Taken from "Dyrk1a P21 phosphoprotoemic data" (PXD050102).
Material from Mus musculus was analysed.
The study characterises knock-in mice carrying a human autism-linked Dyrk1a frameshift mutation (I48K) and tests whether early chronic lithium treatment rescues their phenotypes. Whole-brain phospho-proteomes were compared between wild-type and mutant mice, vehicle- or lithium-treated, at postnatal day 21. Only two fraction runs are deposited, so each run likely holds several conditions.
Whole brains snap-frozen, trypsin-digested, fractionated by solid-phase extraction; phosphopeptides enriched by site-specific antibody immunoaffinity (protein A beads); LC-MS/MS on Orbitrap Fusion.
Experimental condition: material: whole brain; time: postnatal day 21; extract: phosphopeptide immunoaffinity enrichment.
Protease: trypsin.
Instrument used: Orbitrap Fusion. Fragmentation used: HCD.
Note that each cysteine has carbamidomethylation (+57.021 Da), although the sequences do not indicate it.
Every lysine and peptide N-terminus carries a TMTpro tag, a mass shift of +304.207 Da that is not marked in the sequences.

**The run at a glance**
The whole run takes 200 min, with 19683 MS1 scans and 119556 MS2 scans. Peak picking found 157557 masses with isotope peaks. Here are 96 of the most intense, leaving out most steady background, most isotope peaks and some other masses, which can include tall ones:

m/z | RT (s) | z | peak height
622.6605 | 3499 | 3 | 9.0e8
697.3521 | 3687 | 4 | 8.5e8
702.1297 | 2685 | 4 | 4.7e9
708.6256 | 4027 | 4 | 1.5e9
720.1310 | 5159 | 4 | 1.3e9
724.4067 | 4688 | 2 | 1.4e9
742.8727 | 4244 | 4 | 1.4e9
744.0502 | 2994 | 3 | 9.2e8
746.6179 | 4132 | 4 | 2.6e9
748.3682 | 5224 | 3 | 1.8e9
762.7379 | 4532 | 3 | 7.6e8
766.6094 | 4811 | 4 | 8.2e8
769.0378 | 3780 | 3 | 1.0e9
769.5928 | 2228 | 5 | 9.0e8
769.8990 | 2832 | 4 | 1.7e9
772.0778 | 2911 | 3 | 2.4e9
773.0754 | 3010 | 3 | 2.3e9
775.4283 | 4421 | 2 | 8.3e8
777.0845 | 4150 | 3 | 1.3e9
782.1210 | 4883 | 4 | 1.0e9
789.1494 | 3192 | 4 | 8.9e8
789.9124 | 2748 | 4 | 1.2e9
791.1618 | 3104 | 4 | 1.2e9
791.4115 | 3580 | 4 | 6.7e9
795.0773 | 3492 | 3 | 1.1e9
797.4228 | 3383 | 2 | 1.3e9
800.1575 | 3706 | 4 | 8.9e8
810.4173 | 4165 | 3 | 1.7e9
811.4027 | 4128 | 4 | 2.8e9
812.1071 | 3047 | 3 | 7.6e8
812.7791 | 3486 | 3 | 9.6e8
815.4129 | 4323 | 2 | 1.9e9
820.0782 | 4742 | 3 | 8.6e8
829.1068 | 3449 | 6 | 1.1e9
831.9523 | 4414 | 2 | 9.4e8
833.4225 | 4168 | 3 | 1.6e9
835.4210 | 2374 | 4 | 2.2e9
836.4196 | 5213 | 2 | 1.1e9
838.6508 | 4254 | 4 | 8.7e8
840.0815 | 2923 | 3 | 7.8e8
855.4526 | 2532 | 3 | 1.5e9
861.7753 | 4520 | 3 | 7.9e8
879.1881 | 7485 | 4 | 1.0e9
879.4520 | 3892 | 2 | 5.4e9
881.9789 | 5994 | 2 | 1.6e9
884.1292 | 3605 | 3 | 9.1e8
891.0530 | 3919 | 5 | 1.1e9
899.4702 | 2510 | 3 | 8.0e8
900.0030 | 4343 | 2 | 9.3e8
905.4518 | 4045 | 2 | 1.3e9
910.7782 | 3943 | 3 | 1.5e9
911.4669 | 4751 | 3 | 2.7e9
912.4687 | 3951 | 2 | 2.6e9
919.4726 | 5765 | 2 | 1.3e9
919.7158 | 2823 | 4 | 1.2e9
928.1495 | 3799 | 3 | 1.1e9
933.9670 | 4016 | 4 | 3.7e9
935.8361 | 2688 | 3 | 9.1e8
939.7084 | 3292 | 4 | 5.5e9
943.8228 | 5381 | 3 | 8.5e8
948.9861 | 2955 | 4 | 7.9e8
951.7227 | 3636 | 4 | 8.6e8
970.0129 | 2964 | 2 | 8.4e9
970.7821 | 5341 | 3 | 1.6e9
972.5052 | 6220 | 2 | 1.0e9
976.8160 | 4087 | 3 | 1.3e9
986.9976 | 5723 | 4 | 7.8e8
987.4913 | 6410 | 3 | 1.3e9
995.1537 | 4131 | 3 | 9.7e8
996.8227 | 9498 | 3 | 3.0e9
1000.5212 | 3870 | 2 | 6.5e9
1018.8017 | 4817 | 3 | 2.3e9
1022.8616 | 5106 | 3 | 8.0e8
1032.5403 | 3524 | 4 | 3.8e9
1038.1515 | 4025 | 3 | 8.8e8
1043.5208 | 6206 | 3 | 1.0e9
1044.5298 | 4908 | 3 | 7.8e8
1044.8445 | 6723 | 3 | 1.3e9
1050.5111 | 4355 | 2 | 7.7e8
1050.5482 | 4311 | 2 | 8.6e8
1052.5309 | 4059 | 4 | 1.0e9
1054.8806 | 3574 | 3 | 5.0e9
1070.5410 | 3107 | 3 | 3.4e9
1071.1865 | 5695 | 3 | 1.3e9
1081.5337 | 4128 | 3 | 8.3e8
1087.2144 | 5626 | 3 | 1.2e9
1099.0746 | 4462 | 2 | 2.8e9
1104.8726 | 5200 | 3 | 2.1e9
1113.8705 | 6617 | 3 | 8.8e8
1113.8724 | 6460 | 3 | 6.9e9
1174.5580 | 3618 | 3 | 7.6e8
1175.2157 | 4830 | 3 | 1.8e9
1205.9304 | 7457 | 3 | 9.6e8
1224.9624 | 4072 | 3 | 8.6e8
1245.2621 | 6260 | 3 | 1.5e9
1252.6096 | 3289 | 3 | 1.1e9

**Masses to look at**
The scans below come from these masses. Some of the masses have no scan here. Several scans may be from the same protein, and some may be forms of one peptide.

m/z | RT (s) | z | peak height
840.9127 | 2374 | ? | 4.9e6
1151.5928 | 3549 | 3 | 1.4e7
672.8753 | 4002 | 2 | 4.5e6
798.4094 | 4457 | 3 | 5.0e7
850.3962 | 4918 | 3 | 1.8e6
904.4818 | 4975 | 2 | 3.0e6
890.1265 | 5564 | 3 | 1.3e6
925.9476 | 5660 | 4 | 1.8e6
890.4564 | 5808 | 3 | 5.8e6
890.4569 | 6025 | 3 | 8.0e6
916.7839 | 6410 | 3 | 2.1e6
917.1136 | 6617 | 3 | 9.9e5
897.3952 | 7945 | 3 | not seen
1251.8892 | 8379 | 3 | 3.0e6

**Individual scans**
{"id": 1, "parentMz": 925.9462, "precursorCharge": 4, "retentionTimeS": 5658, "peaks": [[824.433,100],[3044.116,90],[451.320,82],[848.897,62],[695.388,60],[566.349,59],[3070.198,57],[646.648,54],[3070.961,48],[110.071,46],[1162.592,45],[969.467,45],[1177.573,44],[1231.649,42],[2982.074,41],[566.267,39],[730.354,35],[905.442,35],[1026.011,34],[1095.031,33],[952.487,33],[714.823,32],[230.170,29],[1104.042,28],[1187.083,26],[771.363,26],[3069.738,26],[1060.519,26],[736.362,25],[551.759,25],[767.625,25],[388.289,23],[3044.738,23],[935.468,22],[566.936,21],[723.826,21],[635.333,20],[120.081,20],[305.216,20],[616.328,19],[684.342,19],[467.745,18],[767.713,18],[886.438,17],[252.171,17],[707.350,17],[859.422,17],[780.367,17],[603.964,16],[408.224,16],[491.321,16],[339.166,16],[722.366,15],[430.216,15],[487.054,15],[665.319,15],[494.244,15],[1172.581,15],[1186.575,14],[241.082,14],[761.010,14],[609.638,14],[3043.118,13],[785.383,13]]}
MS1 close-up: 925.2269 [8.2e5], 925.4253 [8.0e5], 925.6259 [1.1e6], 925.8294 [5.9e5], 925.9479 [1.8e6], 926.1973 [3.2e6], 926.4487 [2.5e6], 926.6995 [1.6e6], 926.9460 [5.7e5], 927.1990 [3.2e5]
Annotation: 451.320 = y1 | 566.349 = y2 | 695.388 = y3 | 824.433 = y4 | 952.487 = y5 | 665.319 = y8²⁺ | 635.333 = b4 | 722.366 = b5 | 859.422 = b6 | 430.216 = b6²⁺ | 494.244 = b7²⁺ | 551.759 = b8²⁺ | 723.826 = b11²⁺ | 780.367 = b12²⁺ | 848.897 = b13²⁺ | 566.267 = b13³⁺ | 905.442 = b14²⁺ | 603.964 = b14³⁺ | 969.467 = b15²⁺ | 646.648 = b15³⁺ | 1026.011 = b16²⁺ | 684.342 = b16³⁺ | 1186.575 = b19²⁺ | 935.468 = y5-NH3 | 467.745 = y5-H2O²⁺ | 1231.649 = y8-H3PO4 | 616.328 = y8-H3PO4²⁺ | 714.823 = b11-H2O²⁺ | 771.363 = b12-H2O²⁺ | 1060.519 = b17-H2O²⁺ | 1104.042 = b18-H2O²⁺ | 1177.573 = b19-H2O²⁺ | 110.071 = H immonium | 120.081 = F immonium | 305.216 = tag ion | 1187.083 = b19²⁺ iso1
Peptide call: SGGESHQDQESIHLQLSSFPS(+79.97)LQEEDK (0.98)

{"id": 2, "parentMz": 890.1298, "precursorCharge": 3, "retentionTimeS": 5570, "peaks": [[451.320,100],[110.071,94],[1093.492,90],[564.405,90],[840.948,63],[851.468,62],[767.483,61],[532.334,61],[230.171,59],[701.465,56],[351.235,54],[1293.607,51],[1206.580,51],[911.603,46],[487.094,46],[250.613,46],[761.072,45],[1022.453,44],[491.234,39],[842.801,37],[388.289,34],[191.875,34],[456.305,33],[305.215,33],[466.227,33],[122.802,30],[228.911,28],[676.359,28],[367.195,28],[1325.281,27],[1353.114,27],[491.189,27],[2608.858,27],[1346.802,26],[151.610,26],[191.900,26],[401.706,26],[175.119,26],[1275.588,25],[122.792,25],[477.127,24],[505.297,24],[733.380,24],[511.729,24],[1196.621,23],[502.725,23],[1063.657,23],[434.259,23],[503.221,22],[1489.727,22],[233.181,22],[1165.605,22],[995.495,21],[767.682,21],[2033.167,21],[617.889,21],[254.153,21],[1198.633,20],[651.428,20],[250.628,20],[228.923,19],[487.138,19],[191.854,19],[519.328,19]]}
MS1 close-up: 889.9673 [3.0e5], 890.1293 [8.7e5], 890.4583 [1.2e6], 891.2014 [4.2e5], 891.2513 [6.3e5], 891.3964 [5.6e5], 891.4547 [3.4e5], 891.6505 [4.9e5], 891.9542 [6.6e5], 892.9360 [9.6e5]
Annotation: 451.320 = y1 | 564.405 = y2 | 701.465 = y3 | 351.235 = y3²⁺ | 911.603 = y5 | 456.305 = y5²⁺ | 434.259 = b1 | 505.297 = b2 | 676.359 = b4 | 733.380 = b5 | 1022.453 = b7 | 1093.492 = b8 | 1206.580 = b9 | 1293.607 = b10 | 1489.727 = b12 | 1275.588 = b10-H2O | 110.071 = H immonium | 305.215 = tag ion
Peptide call: EAGNGCEAISPVTS(+79.97)PLHLK (0.90); alternatively EAGNGCEAISPVT(+79.97)SPLHLK (0.05)

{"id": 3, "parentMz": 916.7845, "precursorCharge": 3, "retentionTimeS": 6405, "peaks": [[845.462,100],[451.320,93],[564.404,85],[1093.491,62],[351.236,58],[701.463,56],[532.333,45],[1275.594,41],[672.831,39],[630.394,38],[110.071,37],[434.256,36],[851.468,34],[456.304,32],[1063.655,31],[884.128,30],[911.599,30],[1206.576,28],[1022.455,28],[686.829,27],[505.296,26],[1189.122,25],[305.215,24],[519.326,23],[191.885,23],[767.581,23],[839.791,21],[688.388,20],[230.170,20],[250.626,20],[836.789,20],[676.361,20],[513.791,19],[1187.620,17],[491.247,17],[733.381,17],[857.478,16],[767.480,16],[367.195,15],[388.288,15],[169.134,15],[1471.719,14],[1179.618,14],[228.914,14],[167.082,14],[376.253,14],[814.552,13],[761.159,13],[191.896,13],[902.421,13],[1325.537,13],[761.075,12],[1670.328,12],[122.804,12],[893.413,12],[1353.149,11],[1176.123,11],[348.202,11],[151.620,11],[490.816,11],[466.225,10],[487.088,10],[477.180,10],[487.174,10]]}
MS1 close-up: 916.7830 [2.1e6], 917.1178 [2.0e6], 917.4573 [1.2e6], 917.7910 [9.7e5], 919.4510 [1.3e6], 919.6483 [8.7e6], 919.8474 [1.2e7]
Against scan 2, this peptide measures about 79.96 Da heavier. The peaks in common include scan 2's b8, b9, y1, y2, y3, y3²⁺, y5 and y5²⁺.
Annotation: 451.320 = y1 | 564.404 = y2 | 701.463 = y3 | 351.236 = y3²⁺ | 814.552 = y4 | 911.599 = y5 | 456.304 = y5²⁺ | 688.388 = y9²⁺ | 434.256 = b1 | 505.296 = b2 | 676.361 = b4 | 733.381 = b5 | 893.413 = b6 | 1022.455 = b7 | 1093.491 = b8 | 1206.576 = b9 | 490.816 = y6-H3PO4²⁺ | 1275.594 = b10-H3PO4 | 1471.719 = b12-H3PO4 | 884.128 = prec-H3PO4³⁺ | 348.202 = PLH internal | 110.071 = H immonium | 305.215 = tag ion
Peptide call: EAGNGCEAIS(+79.97)PVTS(+79.97)PLHLK (0.98)

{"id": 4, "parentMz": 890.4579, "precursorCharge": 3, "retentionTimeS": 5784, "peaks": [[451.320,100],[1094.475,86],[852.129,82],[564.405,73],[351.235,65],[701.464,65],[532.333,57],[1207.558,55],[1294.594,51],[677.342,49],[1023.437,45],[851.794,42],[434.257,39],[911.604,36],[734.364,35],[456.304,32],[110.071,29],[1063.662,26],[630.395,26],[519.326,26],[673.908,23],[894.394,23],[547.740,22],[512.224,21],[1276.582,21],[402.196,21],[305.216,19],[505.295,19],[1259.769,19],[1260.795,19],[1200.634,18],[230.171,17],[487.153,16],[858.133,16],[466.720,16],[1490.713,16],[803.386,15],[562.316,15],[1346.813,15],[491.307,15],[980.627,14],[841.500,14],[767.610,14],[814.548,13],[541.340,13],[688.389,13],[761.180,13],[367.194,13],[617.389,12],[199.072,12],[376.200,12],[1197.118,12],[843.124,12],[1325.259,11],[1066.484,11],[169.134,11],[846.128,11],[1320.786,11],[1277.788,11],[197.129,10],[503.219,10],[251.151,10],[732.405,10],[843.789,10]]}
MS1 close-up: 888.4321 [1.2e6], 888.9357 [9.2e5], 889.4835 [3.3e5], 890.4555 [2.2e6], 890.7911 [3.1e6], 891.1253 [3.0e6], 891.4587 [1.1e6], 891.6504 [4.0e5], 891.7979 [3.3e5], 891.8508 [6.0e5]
Compared with scan 2, the neutral mass is about 0.98 Da heavier. Shared peaks include scan 2's b1, b2, y1, y2, y3, y3²⁺, y5 and y5²⁺. Moved by the same mass: scan 2's b4 to 677.342, b5 to 734.364, b7 to 1023.437, b8 to 1094.475, b9 to 1207.558.
Annotation: 451.320 = y1 | 564.405 = y2 | 701.464 = y3 | 351.235 = y3²⁺ | 814.548 = y4 | 911.604 = y5 | 456.304 = y5²⁺ | 688.389 = y9²⁺ | 434.257 = b1 | 505.295 = b2 | 562.316 = b3 | 677.342 = b4 | 734.364 = b5 | 894.394 = b6 | 1023.437 = b7 | 1094.475 = b8 | 1207.558 = b9 | 1294.594 = b10 | 1490.713 = b12 | 980.627 = y6-H2O | 491.307 = y6-NH3²⁺ | 541.340 = y7-H3PO4²⁺ | 1277.788 = y9-H3PO4 | 1276.582 = b10-H2O | 1066.484 = a8 | 169.134 = PV-CO internal | 197.129 = PV internal | 251.151 = LH internal | 110.071 = H immonium | 305.216 = tag ion
Peptide call: EAGN(+0.98)GCEAISPVT(+79.97)SPLHLK (0.90)

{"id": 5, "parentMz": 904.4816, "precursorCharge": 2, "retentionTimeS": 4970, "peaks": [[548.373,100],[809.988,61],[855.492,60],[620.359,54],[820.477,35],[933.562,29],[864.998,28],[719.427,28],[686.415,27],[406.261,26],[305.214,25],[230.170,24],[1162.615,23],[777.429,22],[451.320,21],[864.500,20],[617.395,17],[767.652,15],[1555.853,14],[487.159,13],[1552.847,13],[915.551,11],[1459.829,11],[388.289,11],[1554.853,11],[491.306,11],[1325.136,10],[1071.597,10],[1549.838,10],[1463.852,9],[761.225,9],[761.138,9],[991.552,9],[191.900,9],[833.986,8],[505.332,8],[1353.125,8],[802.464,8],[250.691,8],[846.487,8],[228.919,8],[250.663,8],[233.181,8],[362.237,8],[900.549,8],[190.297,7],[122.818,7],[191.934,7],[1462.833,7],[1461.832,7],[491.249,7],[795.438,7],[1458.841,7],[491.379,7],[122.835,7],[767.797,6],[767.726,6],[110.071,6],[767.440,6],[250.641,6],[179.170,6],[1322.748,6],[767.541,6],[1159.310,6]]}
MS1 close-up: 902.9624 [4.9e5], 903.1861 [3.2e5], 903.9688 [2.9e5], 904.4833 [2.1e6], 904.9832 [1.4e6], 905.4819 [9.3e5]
Annotation: 451.320 = y1 | 548.373 = y2 | 406.261 = b1 | 505.332 = b2 | 620.359 = b3 | 719.427 = b4 | 820.477 = b5 | 933.562 = b6 | 617.395 = y3-H3PO4 | 777.429 = y4-H3PO4 | 991.552 = y6-H3PO4 | 802.464 = b5-H2O | 915.551 = b6-H2O | 1162.615 = b8-H3PO4 | 855.492 = prec-H3PO4²⁺ | 305.214 = tag ion
Peptide call: TVDVTICS(+79.97)PK (0.99)

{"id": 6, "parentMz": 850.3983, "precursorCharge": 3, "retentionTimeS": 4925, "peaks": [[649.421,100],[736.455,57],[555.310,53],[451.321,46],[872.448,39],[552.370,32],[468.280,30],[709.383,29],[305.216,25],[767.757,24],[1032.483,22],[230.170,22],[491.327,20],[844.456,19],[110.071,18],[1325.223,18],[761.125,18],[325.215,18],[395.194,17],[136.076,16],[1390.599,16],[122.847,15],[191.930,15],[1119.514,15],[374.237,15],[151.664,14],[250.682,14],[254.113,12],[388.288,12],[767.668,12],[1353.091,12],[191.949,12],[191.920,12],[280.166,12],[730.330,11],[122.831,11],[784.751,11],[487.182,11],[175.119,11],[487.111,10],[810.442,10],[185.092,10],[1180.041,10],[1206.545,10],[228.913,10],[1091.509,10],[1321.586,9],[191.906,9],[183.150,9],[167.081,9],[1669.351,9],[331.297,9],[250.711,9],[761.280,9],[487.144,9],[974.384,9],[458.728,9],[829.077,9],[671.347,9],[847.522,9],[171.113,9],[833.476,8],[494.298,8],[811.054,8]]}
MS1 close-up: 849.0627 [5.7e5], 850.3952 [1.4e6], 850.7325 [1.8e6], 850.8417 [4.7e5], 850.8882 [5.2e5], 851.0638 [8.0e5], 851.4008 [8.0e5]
Annotation: 451.321 = y1 | 552.370 = y2 | 649.421 = y3 | 325.215 = y3²⁺ | 736.455 = y4 | 468.280 = b1 | 555.310 = b2 | 709.383 = b4 | 872.448 = b5 | 1032.483 = b6 | 1119.514 = b7 | 1206.545 = b8 | 833.476 = y5-H2O | 1390.599 = b10-H3PO4 | 844.456 = a5 | 167.081 = SP-H2O internal | 185.092 = SP internal | 136.076 = Y immonium | 305.216 = tag ion
Peptide call: YSPGYCSSDS(+79.97)PLDSPTK (0.95)

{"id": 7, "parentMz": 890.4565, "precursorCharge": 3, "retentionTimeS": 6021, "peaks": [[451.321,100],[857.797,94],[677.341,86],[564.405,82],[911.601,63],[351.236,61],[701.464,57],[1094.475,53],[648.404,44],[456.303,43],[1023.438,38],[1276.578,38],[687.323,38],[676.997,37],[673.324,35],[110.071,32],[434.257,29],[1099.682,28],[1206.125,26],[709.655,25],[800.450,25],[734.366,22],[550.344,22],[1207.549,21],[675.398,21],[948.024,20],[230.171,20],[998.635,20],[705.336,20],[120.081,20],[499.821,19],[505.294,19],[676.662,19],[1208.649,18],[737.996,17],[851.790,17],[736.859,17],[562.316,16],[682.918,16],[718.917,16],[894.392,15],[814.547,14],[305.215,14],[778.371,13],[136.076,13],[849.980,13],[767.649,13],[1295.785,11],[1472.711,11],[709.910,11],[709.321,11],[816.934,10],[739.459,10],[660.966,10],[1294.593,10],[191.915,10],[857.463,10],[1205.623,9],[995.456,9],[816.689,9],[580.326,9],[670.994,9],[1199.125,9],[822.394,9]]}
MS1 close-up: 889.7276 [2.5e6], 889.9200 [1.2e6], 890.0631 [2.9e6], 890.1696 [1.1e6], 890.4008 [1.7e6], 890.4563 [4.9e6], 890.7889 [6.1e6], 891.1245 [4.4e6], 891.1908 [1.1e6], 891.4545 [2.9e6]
The same precursor as scan 4, but 4 min later. A modification may sit on another residue here, which would move the fragments between the two sites. Recurring here: scan 4's b9, y1, y2, y3, y3²⁺, y4, y5 and y5²⁺.
Annotation: 451.321 = y1 | 564.405 = y2 | 701.464 = y3 | 351.236 = y3²⁺ | 814.547 = y4 | 911.601 = y5 | 456.303 = y5²⁺ | 998.635 = y6 | 499.821 = y6²⁺ | 1099.682 = y7 | 550.344 = y7²⁺ | 648.404 = y9²⁺ | 434.257 = b1 | 505.294 = b2 | 562.316 = b3 | 677.341 = b4 | 734.366 = b5 | 894.392 = b6 | 1023.438 = b7 | 1094.475 = b8 | 1207.549 = b9 | 682.918 = y10-H3PO4²⁺ | 739.459 = y11-H3PO4²⁺ | 948.024 = y15-H3PO4²⁺ | 1276.578 = b10-H3PO4 | 1472.711 = b12-H3PO4 | 857.797 = prec-H3PO4³⁺ | 110.071 = H immonium | 305.215 = tag ion
Peptide call: EAGN(+0.98)GCEAIS(+79.97)PVTSPLHLK (0.90)

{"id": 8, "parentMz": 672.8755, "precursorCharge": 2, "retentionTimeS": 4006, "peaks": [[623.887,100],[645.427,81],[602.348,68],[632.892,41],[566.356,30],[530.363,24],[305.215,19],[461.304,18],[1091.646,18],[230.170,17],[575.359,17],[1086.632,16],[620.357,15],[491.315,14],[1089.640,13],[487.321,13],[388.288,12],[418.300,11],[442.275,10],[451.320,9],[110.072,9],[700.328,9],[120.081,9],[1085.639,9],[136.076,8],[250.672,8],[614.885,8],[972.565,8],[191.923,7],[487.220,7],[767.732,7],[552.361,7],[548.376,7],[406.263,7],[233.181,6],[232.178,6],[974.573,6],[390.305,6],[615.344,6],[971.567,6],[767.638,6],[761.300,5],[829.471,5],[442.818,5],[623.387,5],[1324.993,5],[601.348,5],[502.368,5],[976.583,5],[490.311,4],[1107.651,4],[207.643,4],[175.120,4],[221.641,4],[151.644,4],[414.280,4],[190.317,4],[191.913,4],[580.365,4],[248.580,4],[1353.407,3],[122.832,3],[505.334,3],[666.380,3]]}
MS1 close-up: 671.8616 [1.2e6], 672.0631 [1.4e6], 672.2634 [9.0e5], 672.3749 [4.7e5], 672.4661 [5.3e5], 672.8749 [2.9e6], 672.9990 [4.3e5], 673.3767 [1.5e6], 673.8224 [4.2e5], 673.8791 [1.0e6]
Annotation: no assignments
Peptide call: not identified

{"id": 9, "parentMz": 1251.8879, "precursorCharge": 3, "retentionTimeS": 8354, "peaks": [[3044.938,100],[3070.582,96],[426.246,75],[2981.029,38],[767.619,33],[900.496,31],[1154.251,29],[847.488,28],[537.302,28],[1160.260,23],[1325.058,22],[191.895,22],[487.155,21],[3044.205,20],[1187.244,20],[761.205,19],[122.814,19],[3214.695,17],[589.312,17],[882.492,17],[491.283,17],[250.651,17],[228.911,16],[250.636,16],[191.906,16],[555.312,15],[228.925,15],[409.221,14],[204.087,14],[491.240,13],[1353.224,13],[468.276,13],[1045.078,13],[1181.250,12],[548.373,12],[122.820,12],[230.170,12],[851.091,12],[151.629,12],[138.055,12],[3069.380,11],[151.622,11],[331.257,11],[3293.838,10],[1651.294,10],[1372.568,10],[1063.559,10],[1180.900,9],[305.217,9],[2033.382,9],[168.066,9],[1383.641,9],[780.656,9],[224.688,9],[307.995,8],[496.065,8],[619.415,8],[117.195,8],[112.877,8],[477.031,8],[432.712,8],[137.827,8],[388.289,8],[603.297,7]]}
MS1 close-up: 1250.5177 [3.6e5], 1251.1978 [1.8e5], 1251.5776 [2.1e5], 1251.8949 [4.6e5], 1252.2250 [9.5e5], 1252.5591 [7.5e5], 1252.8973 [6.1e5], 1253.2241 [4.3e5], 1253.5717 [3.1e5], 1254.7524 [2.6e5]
Annotation: 426.246 = y4 | 589.312 = y5 | 900.496 = y8 | 1063.559 = y9 | 847.488 = y12²⁺ | 468.276 = b1 | 555.312 = b2 | 409.221 = y4-NH3 | 882.492 = y8-H2O | 537.302 = b2-H2O | 305.217 = tag ion
Peptide call: YSPGY(+79.97)CSS(+79.97)DSPLDS(+79.97)PTKYPTLYPPGR (0.15); alternatively YSPGY(+79.97)CS(+79.97)SDS(+79.97)PLDSPTKYPTLYPPGR (0.15); alternatively YSPGY(+79.97)CSS(+79.97)DS(+79.97)PLDSPTKYPTLYPPGR (0.15); alternatively YSPGY(+79.97)CS(+79.97)SDSPLDS(+79.97)PTKYPTLYPPGR (0.15); alternatively none of these (0.40)

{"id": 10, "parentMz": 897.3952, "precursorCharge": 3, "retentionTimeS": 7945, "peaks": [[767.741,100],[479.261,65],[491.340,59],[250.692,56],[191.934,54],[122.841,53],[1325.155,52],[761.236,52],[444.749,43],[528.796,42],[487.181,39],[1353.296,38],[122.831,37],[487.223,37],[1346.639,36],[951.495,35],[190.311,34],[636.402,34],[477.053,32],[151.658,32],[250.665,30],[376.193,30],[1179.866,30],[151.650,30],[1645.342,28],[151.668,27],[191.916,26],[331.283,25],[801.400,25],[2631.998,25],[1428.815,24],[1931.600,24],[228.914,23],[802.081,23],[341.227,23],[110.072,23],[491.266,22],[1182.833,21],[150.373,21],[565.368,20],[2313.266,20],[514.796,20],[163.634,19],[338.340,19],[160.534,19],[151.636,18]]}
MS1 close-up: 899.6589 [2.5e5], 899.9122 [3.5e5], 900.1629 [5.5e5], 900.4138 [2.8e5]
Annotation: 376.193 = y3 | 951.495 = y8 | 565.368 = b2 | 636.402 = b3 | 444.749 = b5²⁺ | 479.261 = b6-H3PO4²⁺ | 528.796 = b7-H3PO4²⁺ | 110.072 = H immonium
Peptide call: IFAHDS(+79.97)VCS(+79.97)QESLFLDNSR isolated at M+1 (0.75); alternatively IFAHDS(+79.97)VCSQES(+79.97)LFLDNSR isolated at M+1 (0.10); alternatively none of these (0.15)

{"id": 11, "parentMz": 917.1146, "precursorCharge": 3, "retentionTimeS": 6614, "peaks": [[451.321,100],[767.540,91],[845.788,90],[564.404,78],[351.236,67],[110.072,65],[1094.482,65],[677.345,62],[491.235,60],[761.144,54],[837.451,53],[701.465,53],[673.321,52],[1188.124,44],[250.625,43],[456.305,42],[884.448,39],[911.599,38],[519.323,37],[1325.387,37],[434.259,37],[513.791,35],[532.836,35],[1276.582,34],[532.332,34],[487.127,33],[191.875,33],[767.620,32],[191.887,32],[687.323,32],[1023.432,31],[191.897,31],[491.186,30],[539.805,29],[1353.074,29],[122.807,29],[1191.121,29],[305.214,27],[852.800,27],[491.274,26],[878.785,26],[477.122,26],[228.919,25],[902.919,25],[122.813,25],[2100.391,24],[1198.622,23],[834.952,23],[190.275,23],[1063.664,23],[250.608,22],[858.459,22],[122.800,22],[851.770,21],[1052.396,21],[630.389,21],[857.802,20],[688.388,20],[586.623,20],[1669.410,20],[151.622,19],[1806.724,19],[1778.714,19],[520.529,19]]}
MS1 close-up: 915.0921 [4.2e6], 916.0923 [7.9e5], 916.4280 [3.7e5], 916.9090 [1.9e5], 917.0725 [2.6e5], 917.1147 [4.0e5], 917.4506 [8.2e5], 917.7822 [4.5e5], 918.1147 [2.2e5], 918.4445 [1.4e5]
Against scan 4, this peptide measures about 79.97 Da heavier. Shared peaks include that scan's b8, y1, y2, y3, y3²⁺, y5, y5²⁺ and y9²⁺.
Annotation: 451.321 = y1 | 564.404 = y2 | 701.465 = y3 | 351.236 = y3²⁺ | 911.599 = y5 | 456.305 = y5²⁺ | 539.805 = y6²⁺ | 688.388 = y9²⁺ | 434.259 = b1 | 677.345 = b4 | 1023.432 = b7 | 1094.482 = b8 | 1276.582 = b10-H3PO4 | 884.448 = prec-H3PO4³⁺ | 110.072 = H immonium | 305.214 = tag ion
Peptide call: EAGN(+0.98)GCEAIS(+79.97)PVTS(+79.97)PLHLK (0.80); alternatively none of these (0.20)

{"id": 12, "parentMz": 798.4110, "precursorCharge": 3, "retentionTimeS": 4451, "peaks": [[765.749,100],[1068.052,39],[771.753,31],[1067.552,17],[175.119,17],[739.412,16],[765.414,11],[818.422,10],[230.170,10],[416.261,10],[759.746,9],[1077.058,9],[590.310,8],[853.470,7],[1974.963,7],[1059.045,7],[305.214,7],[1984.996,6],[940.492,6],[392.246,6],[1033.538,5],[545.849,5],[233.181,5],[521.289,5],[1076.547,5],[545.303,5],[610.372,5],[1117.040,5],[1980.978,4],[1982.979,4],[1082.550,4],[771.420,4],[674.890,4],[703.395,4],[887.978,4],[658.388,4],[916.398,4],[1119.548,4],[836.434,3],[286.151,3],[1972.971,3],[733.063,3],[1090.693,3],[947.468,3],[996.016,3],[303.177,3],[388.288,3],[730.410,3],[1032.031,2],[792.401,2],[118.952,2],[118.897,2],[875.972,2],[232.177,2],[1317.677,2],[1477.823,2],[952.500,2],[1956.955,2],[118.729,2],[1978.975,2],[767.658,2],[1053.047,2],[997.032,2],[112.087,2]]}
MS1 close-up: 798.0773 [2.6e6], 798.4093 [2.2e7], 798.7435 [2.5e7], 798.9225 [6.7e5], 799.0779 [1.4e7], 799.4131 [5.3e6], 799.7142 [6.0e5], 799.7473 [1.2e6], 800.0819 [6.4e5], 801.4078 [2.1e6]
Annotation: 175.119 = y1 | 303.177 = y2 | 416.261 = y3 | 545.303 = y4 | 658.388 = y5 | 1090.693 = y6 | 545.849 = y6²⁺ | 610.372 = y7²⁺ | 674.890 = y8²⁺ | 1477.823 = y9 | 739.412 = y9²⁺ | 853.470 = y11²⁺ | 392.246 = b1 | 521.289 = b2 | 916.398 = b5 | 286.151 = y2-NH3 | 730.410 = y9-H2O²⁺ | 887.978 = y12-H3PO4²⁺ | 952.500 = y13-H3PO4²⁺ | 590.310 = b3-H3PO4 | 703.395 = b4-H3PO4 | 818.422 = b5-H3PO4 | 947.468 = b6-H3PO4 | 875.972 = b10-H3PO4²⁺ | 940.492 = b11-H3PO4²⁺ | 997.032 = b12-H3PO4²⁺ | 765.749 = prec-H3PO4³⁺ | 792.401 = prec-H2O³⁺ | 112.087 = R-NH3 immonium | 305.214 = tag ion
Peptide call: SES(+79.97)LDEEEKLELQR (0.99)

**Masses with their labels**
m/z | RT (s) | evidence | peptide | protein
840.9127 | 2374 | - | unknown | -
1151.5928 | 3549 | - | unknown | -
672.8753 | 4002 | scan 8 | unknown | -
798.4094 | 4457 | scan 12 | SES(+79.97)LDEEEKLELQR | Arpp21
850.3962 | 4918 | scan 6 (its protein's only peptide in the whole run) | YSPGYCSSDS(+79.97)PLDSPTK | Daglb (rests on one peptide)
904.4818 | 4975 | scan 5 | TVDVTICS(+79.97)PK | Pcdh19
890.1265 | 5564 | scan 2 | EAGNGCEAISPVTS(+79.97)PLHLK (site uncertain) | Pcdh19
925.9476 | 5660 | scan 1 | SGGESHQDQESIHLQLSSFPS(+79.97)LQEEDK | Arpp21
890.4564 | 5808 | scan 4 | EAGN(+0.98)GCEAISPVT(+79.97)SPLHLK | Pcdh19
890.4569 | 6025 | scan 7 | EAGN(+0.98)GCEAIS(+79.97)PVTSPLHLK | Pcdh19
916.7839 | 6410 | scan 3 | EAGNGCEAIS(+79.97)PVTS(+79.97)PLHLK | Pcdh19
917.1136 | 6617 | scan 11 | EAGN(+0.98)GCEAIS(+79.97)PVTS(+79.97)PLHLK (uncertain) | Pcdh19, if the peptide is right
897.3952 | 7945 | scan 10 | IFAHDS(+79.97)VCS(+79.97)QESLFLDNSR isolated at M+1 (site uncertain) | Arpp21
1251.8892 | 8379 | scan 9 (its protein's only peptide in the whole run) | YSPGY(+79.97)CSS(+79.97)DSPLDS(+79.97)PTKYPTLYPPGR (only a guess) | Daglb, if the peptide is right (rests on one peptide)

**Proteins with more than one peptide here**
- Scans 1, 10 and 12: 3 peptides of cAMP-regulated phosphoprotein 21 (Arpp21, Q9DCB4). These scans cover residues 30-43, 78-104 and 293-311 of its 807 residues.
- Scans 2, 3, 4, 5 and 7: 2 peptides of Protocadherin-19 (Pcdh19, Q80TF3). These scans cover residues 1038-1047 and 1054-1072 of its 1145 residues. Scan 11 may belong here too.